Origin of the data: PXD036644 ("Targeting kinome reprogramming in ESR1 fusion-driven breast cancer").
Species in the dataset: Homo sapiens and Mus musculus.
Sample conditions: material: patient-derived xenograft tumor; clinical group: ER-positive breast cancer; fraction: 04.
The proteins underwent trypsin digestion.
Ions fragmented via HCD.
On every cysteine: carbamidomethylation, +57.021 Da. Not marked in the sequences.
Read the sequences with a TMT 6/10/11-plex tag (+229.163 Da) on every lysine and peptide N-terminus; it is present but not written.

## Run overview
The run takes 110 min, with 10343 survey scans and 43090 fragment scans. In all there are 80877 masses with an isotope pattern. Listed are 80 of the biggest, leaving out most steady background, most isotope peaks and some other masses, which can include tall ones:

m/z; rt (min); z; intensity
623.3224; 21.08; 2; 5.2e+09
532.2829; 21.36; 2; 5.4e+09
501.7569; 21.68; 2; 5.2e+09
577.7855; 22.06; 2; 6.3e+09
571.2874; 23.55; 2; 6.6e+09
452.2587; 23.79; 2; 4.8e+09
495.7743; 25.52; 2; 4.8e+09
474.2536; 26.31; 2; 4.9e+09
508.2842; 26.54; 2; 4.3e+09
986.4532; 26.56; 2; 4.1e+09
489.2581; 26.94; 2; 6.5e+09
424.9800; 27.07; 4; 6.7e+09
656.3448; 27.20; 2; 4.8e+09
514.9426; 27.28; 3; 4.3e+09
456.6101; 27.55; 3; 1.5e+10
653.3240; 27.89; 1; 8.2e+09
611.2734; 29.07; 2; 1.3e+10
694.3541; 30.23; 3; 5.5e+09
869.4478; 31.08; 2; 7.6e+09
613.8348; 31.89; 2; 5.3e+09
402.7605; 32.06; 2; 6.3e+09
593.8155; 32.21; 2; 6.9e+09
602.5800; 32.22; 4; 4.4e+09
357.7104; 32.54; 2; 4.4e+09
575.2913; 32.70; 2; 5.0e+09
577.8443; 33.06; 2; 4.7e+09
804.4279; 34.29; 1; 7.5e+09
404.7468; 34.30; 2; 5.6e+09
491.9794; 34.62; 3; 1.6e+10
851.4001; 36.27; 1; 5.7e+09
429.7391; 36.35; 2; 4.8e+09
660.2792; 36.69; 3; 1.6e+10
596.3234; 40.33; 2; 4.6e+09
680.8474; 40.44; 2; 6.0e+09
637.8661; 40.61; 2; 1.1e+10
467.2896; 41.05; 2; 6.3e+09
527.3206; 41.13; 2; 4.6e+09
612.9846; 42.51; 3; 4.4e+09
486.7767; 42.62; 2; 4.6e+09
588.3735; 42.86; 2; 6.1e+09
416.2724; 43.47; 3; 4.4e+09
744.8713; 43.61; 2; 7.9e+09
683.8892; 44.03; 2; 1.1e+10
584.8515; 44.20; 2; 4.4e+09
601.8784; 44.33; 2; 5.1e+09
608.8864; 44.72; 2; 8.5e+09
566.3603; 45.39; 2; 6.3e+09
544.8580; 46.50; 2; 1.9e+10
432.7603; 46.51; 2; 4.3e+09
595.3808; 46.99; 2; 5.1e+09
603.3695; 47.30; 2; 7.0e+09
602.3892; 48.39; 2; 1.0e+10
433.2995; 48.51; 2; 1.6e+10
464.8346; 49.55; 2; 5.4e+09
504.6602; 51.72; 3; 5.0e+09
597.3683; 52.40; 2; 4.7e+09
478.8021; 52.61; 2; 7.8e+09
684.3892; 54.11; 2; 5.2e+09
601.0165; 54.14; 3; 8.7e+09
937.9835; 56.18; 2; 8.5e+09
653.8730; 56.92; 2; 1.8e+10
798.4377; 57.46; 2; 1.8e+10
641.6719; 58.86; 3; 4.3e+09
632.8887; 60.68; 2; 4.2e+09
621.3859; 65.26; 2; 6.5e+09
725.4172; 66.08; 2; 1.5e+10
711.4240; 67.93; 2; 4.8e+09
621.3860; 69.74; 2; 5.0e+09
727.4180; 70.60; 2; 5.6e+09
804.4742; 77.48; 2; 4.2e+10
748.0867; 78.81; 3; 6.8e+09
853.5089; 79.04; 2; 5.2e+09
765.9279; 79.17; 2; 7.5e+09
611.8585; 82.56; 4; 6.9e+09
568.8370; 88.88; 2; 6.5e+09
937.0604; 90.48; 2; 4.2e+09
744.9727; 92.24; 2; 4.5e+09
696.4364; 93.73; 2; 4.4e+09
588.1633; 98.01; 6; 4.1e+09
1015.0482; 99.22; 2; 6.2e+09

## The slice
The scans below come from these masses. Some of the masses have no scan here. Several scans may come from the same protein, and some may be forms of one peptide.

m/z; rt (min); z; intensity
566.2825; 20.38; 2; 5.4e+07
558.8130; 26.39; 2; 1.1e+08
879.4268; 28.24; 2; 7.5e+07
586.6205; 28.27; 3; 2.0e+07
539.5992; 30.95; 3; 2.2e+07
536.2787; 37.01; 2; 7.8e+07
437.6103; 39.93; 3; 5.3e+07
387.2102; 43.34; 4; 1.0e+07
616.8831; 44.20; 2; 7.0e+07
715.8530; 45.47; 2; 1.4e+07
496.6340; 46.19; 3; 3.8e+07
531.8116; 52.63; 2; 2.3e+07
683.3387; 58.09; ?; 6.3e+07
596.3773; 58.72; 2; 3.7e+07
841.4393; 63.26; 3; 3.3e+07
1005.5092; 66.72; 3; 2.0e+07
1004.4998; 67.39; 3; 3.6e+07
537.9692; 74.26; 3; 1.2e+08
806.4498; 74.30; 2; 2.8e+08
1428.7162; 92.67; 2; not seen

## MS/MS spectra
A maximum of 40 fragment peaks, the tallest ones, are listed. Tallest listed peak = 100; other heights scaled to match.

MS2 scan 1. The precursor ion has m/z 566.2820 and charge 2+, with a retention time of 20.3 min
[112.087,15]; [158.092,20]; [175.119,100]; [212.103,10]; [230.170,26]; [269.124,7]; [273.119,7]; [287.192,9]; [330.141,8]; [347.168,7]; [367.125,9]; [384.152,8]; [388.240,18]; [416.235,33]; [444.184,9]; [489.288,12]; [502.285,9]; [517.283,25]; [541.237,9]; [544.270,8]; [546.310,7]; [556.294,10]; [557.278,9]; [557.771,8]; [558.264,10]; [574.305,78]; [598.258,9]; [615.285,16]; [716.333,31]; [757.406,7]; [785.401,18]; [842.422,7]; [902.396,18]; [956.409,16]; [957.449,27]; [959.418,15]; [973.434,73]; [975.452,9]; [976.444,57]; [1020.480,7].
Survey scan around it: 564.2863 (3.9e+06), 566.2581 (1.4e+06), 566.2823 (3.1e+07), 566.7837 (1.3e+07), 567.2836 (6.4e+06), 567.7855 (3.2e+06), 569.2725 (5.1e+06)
Likeliest peptide: GEPNTGGDR - weak
Source protein: Complement decay-accelerating factor, GPI-anchored (Cd55, Q61475, Mus musculus), if the peptide is right
Interpreted peaks:
ion	m/z
y1	175.119
b2	416.235
y7	716.333
b8	957.449
intact tag	230.170
y1-NH3	158.092
b6	785.401
a2	388.240
imm. R-NH3	112.087
b1	287.192
precursor-H2O^2	557.278
precursor-NH3^2	557.771
y3-NH3	330.141
y3	347.168
y2-NH3	273.119
b7	842.422
a6	757.406

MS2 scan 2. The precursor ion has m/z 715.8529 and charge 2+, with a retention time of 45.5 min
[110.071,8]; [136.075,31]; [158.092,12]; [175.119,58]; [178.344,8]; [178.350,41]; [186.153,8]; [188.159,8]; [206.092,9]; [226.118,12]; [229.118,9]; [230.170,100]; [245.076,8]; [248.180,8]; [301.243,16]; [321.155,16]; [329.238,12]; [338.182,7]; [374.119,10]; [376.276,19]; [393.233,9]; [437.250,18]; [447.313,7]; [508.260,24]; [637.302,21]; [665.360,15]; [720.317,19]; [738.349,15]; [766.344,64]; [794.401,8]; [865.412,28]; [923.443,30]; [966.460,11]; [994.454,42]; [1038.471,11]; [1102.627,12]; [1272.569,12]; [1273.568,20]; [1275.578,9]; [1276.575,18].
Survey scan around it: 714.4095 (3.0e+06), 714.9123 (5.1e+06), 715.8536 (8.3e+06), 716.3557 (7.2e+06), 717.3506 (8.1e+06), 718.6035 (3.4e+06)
Likeliest peptide: YDEEVEVYR - very strong
Source protein: Transmembrane protein 201 (TMEM201, Q5SNT2, Homo sapiens)
Interpreted peaks:
ion	m/z
intact tag	230.170
b4	766.344
y1	175.119
b6	994.454
imm. Y	136.075
y7	923.443
b5	865.412
b2	508.260
b3	637.302
y3	437.250
y2-NH3	321.155
a4	738.349
y5	665.360
y1-NH3	158.092
y8	1038.471
a6	966.460
internal DEE	374.119
internal EV	229.118
b1	393.233
y6	794.401
internal DE	245.076
y2	338.182

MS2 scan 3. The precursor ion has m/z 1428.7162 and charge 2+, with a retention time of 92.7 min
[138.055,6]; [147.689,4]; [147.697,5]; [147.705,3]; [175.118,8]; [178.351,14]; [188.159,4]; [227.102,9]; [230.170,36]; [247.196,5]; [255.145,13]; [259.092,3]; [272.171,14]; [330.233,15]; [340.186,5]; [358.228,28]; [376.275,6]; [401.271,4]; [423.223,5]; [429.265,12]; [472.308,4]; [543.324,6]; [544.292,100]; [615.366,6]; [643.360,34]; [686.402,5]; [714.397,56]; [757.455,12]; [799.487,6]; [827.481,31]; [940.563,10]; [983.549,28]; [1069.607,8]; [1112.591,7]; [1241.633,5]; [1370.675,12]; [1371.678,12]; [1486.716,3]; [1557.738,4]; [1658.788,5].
Likeliest peptide: QADVALLEETADEEEPELTASLPR selected as M+1 - very strong
Source protein: E3 ubiquitin-protein ligase TRIM32 (TRIM32, Q13049, Homo sapiens)
Interpreted peaks:
ion	m/z
b3	544.292
b5	714.397
intact tag	230.170
b4	643.360
b6	827.481
y9	983.549
b1	358.228
a1	330.233
y2	272.171
y2-NH3	255.145
y12 isotope	1371.678
y7	757.455
b2	429.265
y12	1370.675
b7	940.563
internal EP	227.102
b8	1069.607
y1	175.118
y10	1112.591
a4	615.366
y5	543.324
a6	799.487
internal PEL	340.186
y11	1241.633
a5	686.402
a2	401.271
internal EE	259.092

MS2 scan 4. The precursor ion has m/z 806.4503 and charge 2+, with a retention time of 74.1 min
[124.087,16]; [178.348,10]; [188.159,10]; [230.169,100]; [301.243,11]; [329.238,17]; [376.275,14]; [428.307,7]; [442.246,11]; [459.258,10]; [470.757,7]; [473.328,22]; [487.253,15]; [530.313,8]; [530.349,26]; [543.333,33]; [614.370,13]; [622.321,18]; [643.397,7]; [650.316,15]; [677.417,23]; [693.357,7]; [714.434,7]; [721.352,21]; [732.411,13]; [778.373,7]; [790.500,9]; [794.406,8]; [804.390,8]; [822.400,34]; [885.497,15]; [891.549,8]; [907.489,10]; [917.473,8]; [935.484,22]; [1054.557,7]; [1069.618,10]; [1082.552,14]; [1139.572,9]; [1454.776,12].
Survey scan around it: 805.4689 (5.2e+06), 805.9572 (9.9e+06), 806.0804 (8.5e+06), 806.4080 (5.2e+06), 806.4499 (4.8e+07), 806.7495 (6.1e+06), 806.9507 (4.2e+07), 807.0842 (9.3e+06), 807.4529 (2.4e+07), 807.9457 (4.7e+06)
Likeliest peptide: PCYATLFGPK - very strong
Source protein: Cysteine-rich protein 2 (Crip2, Q9DCT8, Mus musculus)
Interpreted peaks:
ion	m/z
intact tag	230.169
b5	822.400
y3	530.349
y4	677.417
y2	473.328
b6	935.484
b4	721.352
a3	622.321
b3	650.316
b2	487.253
b7	1082.552
y1	376.275
a2	459.258
a6	907.489
b8	1139.572
y5	790.500
b5-H2O	804.390
a5	794.406
b6-H2O	917.473
y6	891.549
a4	693.357
a7	1054.557

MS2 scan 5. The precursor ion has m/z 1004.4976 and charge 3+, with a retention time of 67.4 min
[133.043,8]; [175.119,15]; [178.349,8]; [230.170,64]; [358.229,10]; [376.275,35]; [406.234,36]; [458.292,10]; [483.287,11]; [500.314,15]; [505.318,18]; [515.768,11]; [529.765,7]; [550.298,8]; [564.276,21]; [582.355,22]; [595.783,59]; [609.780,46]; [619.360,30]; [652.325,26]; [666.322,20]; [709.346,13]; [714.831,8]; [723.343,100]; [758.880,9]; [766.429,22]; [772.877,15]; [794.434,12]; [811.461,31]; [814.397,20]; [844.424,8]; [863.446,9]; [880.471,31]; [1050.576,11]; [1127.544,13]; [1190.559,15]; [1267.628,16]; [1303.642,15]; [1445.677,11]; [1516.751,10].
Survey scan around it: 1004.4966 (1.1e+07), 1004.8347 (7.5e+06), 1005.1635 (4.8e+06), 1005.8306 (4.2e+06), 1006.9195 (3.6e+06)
Likeliest peptide: NRVPDSCCINVTVGCGINFNEK - very strong
Source protein: CD63 antigen (CD63, P08962, Homo sapiens)
Interpreted peaks:
ion	m/z
b10^2	723.343
intact tag	230.170
b8^2	609.780
b5^2	406.234
y1	376.275
y5	880.471
b5	811.461
y3	619.360
b3-NH3	582.355
y4	766.429
b9^2	666.322
b12-H2O^2	814.397
y2	505.318
y9	1267.628
b2	500.314
b11^2	772.877
b5-NH3	794.434
y7	1050.576
b2-NH3	483.287
b10	1445.677
y5-NH3	863.446
imm. C(cam)	133.043
b10-NH3^2	714.831
b7^2	529.765

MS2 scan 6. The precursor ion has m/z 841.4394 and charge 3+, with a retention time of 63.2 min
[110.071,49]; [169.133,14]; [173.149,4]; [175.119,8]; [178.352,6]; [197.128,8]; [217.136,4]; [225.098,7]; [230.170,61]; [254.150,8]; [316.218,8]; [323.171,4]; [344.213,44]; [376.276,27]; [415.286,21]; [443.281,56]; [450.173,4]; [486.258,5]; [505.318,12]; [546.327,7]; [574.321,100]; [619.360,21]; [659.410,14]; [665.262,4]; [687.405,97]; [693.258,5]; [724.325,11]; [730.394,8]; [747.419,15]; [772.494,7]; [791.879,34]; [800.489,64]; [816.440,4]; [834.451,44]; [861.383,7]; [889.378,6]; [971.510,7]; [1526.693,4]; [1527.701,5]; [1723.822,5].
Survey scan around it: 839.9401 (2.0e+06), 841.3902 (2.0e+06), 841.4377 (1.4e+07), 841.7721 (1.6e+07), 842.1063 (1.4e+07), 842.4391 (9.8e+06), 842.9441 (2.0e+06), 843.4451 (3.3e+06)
Likeliest peptide: unidentified

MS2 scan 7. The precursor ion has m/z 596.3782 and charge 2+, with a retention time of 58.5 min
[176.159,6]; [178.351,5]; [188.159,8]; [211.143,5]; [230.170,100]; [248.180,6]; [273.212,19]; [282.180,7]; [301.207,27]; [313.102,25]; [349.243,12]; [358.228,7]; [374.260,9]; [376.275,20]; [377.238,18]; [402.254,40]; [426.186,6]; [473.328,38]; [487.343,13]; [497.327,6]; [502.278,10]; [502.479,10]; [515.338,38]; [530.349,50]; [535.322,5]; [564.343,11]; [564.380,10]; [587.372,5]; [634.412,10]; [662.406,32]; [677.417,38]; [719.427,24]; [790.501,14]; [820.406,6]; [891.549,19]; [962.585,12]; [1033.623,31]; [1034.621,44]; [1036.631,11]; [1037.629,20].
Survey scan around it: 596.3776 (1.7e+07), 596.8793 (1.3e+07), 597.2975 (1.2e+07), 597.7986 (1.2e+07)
Compared with scan 4, the neutral mass is about 420.14 Da lighter. Recurring here: scan 4's y1, y2, y3, y4, y5 and y6. Shifted by that mass: that scan's b4 to 301.207 (b1 here), b5 to 402.254 (b2 here), b6 to 515.338 (b3 here), b7 to 662.406 (b4 here), b8 to 719.427 (b5 here).
Likeliest peptide: ATLFGPK - very strong
Source protein: Cysteine-rich protein 2 (Crip2, Q9DCT8, Mus musculus)
Interpreted peaks:
ion	m/z
intact tag	230.170
y3	530.349
b2	402.254
b3	515.338
y4	677.417
y2	473.328
b4	662.406
b1	301.207
b5	719.427
y1	376.275
y6	891.549
a1	273.212
y5	790.501
a3	487.343
a4	634.412
a2	374.260
b3-H2O	497.327
precursor-H2O^2	587.372

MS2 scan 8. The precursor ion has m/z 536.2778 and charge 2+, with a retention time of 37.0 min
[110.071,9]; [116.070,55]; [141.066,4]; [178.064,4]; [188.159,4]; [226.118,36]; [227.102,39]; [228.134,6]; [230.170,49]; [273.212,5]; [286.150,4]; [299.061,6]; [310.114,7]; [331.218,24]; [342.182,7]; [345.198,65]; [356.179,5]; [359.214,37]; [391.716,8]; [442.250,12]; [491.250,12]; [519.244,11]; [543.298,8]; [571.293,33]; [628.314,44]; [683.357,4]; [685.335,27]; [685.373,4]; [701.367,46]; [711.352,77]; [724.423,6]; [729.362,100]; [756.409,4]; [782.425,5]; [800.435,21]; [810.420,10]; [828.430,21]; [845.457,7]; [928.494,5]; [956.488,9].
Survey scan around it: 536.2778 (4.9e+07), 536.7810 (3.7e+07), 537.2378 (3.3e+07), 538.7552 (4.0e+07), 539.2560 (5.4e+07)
Likeliest peptide: DPEGTVQP - very strong
Source protein: Cysteine-rich protein 2 (Crip2, Q9DCT8, Mus musculus)
Interpreted peaks:
ion	m/z
b5	729.362
b5-H2O	711.352
b1	345.198
y1	116.070
intact tag	230.170
a5	701.367
b4	628.314
y2-NH3	227.102
y2-H2O	226.118
b3	571.293
b6	828.430
a6	800.435
b2	442.250
b6-H2O	810.420
b7	956.488
a3	543.298
internal VQ	228.134
a7	928.494

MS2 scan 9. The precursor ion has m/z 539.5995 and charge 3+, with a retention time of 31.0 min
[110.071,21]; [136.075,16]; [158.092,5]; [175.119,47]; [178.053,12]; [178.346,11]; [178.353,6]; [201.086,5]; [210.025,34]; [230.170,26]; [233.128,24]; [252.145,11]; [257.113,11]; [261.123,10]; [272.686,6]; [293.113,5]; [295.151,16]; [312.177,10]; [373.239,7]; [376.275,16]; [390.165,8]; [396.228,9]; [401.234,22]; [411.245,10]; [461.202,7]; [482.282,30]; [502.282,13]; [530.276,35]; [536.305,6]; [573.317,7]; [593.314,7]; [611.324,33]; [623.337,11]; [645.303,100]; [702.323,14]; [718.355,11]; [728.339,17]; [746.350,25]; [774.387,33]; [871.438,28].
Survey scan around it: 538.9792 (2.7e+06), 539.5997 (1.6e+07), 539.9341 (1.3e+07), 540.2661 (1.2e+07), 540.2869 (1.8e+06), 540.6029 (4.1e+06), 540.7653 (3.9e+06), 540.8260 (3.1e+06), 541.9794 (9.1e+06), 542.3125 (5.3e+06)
Likeliest peptide: GNEDTPYEAVHR - very strong
Source protein: 3 beta-hydroxysteroid dehydrogenase type 7 (HSD3B7, Q9H2F3, Homo sapiens)
Interpreted peaks:
ion	m/z
b4	645.303
y1	175.119
b3	530.276
y6	774.387
y5	611.324
y4	482.282
y7	871.438
intact tag	230.170
b5	746.350
internal PY-CO	233.128
b2	401.234
imm. H	110.071
b5-H2O	728.339
imm. Y	136.075
y2-NH3	295.151
a3	502.282
a5	718.355
y2	312.177
internal PY	261.123
y3	411.245
internal PYE	390.165
internal PYEA	461.202
y5-H2O	593.314
a2	373.239
y1-NH3	158.092
internal EA	201.086
internal YE	293.113

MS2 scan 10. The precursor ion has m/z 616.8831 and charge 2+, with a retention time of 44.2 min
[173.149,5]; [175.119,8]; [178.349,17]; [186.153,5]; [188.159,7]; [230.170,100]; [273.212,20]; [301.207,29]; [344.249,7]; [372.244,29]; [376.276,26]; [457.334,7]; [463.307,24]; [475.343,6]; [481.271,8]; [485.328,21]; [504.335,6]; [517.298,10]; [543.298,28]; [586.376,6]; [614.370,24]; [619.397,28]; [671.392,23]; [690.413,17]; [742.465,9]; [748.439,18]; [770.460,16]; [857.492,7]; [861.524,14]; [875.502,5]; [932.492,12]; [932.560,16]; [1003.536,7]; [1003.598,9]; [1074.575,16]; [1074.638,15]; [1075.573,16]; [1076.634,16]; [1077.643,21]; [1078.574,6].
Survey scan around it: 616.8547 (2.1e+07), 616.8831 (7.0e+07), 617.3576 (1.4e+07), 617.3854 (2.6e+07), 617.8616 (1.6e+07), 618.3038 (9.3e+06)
Likeliest peptide: AALEGVSK - very strong
Source protein: E3 ubiquitin-protein ligase TRIM32 (TRIM32, Q13049, Homo sapiens)
Interpreted peaks:
ion	m/z
intact tag	230.170
b1	301.207
b2	372.244
y4	619.397
y1	376.276
y2	463.307
b4	614.370
b5	671.392
b3	485.328
a1	273.212
y5	748.439
y7	932.560
b6	770.460
y6	861.524
a6	742.465
a2	344.249
a3	457.334
b7	857.492
a4	586.376

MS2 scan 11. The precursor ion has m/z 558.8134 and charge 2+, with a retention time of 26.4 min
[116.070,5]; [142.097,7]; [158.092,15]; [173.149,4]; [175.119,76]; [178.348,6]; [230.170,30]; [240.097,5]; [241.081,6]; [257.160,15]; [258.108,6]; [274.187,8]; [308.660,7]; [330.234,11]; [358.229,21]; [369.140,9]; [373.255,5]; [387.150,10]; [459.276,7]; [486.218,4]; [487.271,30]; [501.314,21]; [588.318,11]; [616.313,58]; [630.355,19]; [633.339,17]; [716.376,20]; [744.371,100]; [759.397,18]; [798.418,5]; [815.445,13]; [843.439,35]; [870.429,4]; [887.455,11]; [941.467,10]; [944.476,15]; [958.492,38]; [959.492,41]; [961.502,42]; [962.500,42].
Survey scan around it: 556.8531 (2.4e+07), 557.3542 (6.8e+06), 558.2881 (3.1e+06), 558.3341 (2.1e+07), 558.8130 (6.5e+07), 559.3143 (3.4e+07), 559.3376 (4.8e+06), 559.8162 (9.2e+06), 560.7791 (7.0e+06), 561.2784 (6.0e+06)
Likeliest peptide: QEEQVVR - very strong
Source protein: Transducin beta-like protein 3 (TBL3, Q12788, Homo sapiens)
Interpreted peaks:
ion	m/z
b4	744.371
y1	175.119
b3	616.313
b5	843.439
b2	487.271
intact tag	230.170
y4	501.314
b1	358.229
a4	716.376
y5	630.355
y6	759.397
y2-NH3	257.160
y1-NH3	158.092
a5	815.445
a3	588.318
a1	330.234
internal EEQ	387.150
internal EEQ-H2O	369.140
y2	274.187
a2	459.276
internal EQ	258.108
y3	373.255
internal EQ-H2O	240.097
internal EEQV	486.218

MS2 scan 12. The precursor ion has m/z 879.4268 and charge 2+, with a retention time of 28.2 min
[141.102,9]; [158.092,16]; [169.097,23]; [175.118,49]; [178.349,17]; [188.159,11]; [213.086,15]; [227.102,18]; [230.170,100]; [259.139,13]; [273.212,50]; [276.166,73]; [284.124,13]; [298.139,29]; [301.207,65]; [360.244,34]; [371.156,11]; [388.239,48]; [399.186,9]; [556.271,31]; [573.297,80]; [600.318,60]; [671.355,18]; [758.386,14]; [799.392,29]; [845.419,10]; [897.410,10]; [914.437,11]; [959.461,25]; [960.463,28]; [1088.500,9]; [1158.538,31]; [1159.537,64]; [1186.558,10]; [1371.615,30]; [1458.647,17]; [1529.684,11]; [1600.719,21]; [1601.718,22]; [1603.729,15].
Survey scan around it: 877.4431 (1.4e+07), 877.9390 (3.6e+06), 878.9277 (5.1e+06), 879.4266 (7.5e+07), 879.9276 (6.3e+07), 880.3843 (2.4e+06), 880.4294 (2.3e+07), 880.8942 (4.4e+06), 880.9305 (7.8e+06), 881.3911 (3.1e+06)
Likeliest peptide: ASPDASSNPEPAETR - very strong
Source protein: Bridging integrator 2 (Bin2, D3Z6Q9, Mus musculus)
Interpreted peaks:
ion	m/z
intact tag	230.170
y5	573.297
y2	276.166
b1	301.207
b4	600.318
a1	273.212
y1	175.118
b2	388.239
a2	360.244
y11	1158.538
y5-NH3	556.271
y7	799.392
internal EPA	298.139
b8 isotope	960.463
b8	959.461
internal PA	169.097
internal PE	227.102
b5	671.355
y1-NH3	158.092
internal PD	213.086
b6	758.386
y2-NH3	259.139
internal PDA	284.124
internal SPDA	371.156
b7	845.419
internal PA-CO	141.102
internal PAET	399.186

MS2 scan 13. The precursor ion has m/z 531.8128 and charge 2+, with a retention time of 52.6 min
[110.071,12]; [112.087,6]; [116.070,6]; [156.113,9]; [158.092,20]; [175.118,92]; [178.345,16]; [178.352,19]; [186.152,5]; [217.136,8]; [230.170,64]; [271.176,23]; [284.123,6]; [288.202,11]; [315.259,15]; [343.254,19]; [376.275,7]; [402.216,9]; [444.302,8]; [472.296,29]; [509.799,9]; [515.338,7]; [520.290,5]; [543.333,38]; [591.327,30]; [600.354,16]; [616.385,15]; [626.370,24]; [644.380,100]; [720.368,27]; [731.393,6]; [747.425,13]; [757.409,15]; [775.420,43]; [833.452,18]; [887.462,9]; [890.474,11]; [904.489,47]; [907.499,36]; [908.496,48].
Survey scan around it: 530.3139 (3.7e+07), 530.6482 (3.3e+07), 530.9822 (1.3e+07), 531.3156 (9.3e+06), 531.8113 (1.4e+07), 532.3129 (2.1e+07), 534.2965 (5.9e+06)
Likeliest peptide: LEATMLR - very strong
Source protein: Transducin beta-like protein 3 (TBL3, Q12788, Homo sapiens)
Interpreted peaks:
ion	m/z
b4	644.380
y1	175.118
intact tag	230.170
b5	775.420
b3	543.333
y5	591.327
b2	472.296
y6	720.368
b4-H2O	626.370
y2-NH3	271.176
y1-NH3	158.092
b1	343.254
a4	616.385
b5-H2O	757.409
a1	315.259
a5	747.425
y2	288.202
y3-NH3	402.216
a2	444.302
a3	515.338
imm. R-NH3	112.087
y4	520.290

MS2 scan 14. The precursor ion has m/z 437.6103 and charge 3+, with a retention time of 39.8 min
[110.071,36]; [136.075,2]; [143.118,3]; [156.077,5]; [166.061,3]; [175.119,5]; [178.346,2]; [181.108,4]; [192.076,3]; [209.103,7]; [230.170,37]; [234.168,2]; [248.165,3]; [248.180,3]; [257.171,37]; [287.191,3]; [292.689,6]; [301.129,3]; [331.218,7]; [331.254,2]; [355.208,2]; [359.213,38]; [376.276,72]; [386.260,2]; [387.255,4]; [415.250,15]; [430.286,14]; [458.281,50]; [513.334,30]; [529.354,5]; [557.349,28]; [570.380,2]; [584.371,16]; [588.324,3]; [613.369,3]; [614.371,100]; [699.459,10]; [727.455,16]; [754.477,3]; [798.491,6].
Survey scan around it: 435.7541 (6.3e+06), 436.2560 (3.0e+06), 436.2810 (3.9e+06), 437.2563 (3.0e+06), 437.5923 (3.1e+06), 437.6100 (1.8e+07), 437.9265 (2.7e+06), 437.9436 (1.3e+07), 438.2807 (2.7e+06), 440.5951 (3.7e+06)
Likeliest peptide: EVVGIAHK - very strong
Source protein: Phytanoyl-CoA dioxygenase, peroxisomal (PHYH, O14832, Homo sapiens)
Interpreted peaks:
ion	m/z
b4	614.371
y1	376.276
b2	458.281
b1	359.213
intact tag	230.170
y2^2	257.171
imm. H	110.071
y2	513.334
b3	557.349
y3	584.371
b5	727.455
a2	430.286
a5	699.459
a1	331.218
internal AH	209.103
b6	798.491
y3^2	292.689
a3	529.354
internal AH-CO	181.108
y5	754.477

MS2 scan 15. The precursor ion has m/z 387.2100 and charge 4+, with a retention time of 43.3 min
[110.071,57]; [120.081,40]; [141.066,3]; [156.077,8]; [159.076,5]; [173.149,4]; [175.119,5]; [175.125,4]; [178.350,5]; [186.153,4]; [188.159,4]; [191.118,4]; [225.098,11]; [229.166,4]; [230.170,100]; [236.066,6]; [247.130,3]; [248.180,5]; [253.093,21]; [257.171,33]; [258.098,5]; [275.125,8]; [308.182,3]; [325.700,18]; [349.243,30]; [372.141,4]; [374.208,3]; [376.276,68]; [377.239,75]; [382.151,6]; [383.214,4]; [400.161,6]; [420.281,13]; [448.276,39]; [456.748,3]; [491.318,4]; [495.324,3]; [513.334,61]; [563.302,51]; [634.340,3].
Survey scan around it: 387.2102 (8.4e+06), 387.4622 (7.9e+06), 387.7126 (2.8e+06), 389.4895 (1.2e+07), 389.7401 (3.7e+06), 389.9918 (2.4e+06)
Likeliest peptide: FADAFDHHK - very strong
Source protein: Kelch repeat and BTB domain-containing protein 7 (KBTBD7, Q8WVZ9, Homo sapiens)
Interpreted peaks:
ion	m/z
intact tag	230.170
b1	377.239
y1	376.276
y2	513.334
imm. H	110.071
b3	563.302
imm. F	120.081
b2	448.276
y2^2	257.171
a1	349.243
internal DH	253.093
y3^2	325.700
a2	420.281
internal DH-CO	225.098
internal HH	275.125
internal FDH	400.161
y4^2	383.214
internal HH-CO	247.130
b4	634.340
y2-H2O	495.324
y4-H2O^2	374.208
y5^2	456.748

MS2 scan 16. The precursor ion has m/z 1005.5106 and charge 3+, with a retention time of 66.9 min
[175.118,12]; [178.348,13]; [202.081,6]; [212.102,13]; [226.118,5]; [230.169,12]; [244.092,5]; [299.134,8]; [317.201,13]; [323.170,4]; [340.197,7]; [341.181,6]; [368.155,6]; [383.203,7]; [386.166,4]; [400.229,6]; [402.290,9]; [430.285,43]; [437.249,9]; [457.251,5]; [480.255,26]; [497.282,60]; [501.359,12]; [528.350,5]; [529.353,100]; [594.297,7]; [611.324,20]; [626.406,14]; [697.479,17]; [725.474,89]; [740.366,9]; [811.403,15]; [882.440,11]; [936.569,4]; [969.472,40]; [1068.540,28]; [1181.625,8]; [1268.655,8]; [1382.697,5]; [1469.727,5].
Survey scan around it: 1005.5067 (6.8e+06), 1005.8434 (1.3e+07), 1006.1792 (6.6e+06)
Likeliest peptide: SLVPVPNSSSSSSSSNSLVSAAENPPQR - very strong
Source protein: Kelch repeat and BTB domain-containing protein 7 (KBTBD7, Q8WVZ9, Homo sapiens) (or a close relative)
Interpreted peaks:
ion	m/z
b3	529.353
b5	725.474
y4	497.282
b2	430.285
y9	969.472
y10	1068.540
y4-NH3	480.255
y5	611.324
a5	697.479
y7	811.403
b4	626.406
internal PN	212.102
b1	317.201
y1	175.118
intact tag	230.169
a3	501.359
y8	882.440
a2	402.290
y6	740.366
y12	1268.655
y11	1181.625
internal PNS	299.134
y3-NH3	383.203
y5-NH3	594.297
y3	400.229
internal NS	202.081
y14	1469.727
internal PQ	226.118
internal EN	244.092
y13	1382.697
b7	936.569
internal PPQ	323.170
internal PNSS	386.166

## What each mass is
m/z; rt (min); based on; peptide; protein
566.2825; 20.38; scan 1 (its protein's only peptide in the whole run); GEPNTGGDR (uncertain); Cd55, if the peptide is right (rests on one peptide)
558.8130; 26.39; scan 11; QEEQVVR; TBL3
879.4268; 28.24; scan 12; ASPDASSNPEPAETR; Bin2
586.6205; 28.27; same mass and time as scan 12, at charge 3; ASPDASSNPEPAETR; Bin2
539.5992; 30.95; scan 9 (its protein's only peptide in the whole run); GNEDTPYEAVHR; HSD3B7 (rests on one peptide)
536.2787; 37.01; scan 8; DPEGTVQP; Crip2
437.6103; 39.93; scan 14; EVVGIAHK; PHYH
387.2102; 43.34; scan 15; FADAFDHHK; KBTBD7
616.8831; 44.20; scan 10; AALEGVSK; TRIM32
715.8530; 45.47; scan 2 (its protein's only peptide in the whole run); YDEEVEVYR; TMEM201 (rests on one peptide)
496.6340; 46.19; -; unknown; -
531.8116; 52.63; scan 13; LEATMLR; TBL3
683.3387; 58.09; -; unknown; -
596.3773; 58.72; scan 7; ATLFGPK; Crip2
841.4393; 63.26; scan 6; unknown; -
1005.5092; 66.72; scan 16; SLVPVPNSSSSSSSSNSLVSAAENPPQR; KBTBD7 (or a close relative)
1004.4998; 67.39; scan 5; NRVPDSCCINVTVGCGINFNEK; CD63
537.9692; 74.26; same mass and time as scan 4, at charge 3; PCYATLFGPK; Crip2
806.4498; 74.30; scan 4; PCYATLFGPK; Crip2
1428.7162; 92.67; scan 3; QADVALLEETADEEEPELTASLPR selected as M+1; TRIM32

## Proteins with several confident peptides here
- Scans 3 and 10: 2 peptides of E3 ubiquitin-protein ligase TRIM32 (TRIM32, Q13049, Homo sapiens). These scans cover residues 168-175 and 248-271 of its 653 residues.
- Scans 4, 7 and 8: 3 peptides of Cysteine-rich protein 2 (Crip2, Q9DCT8, Mus musculus). These scans cover residues 56-65 and 201-208 of its 208 residues.
- Scans 11 and 13: 2 peptides of Transducin beta-like protein 3 (TBL3, Q12788, Homo sapiens). These scans cover residues 647-653 and 699-705 of its 808 residues.
- Scans 15 and 16: 2 peptides of Kelch repeat and BTB domain-containing protein 7 (KBTBD7, Q8WVZ9, Homo sapiens). These scans cover residues 179-187 and 310-337 of its 684 residues. 1 of the peptides could also come from a close relative.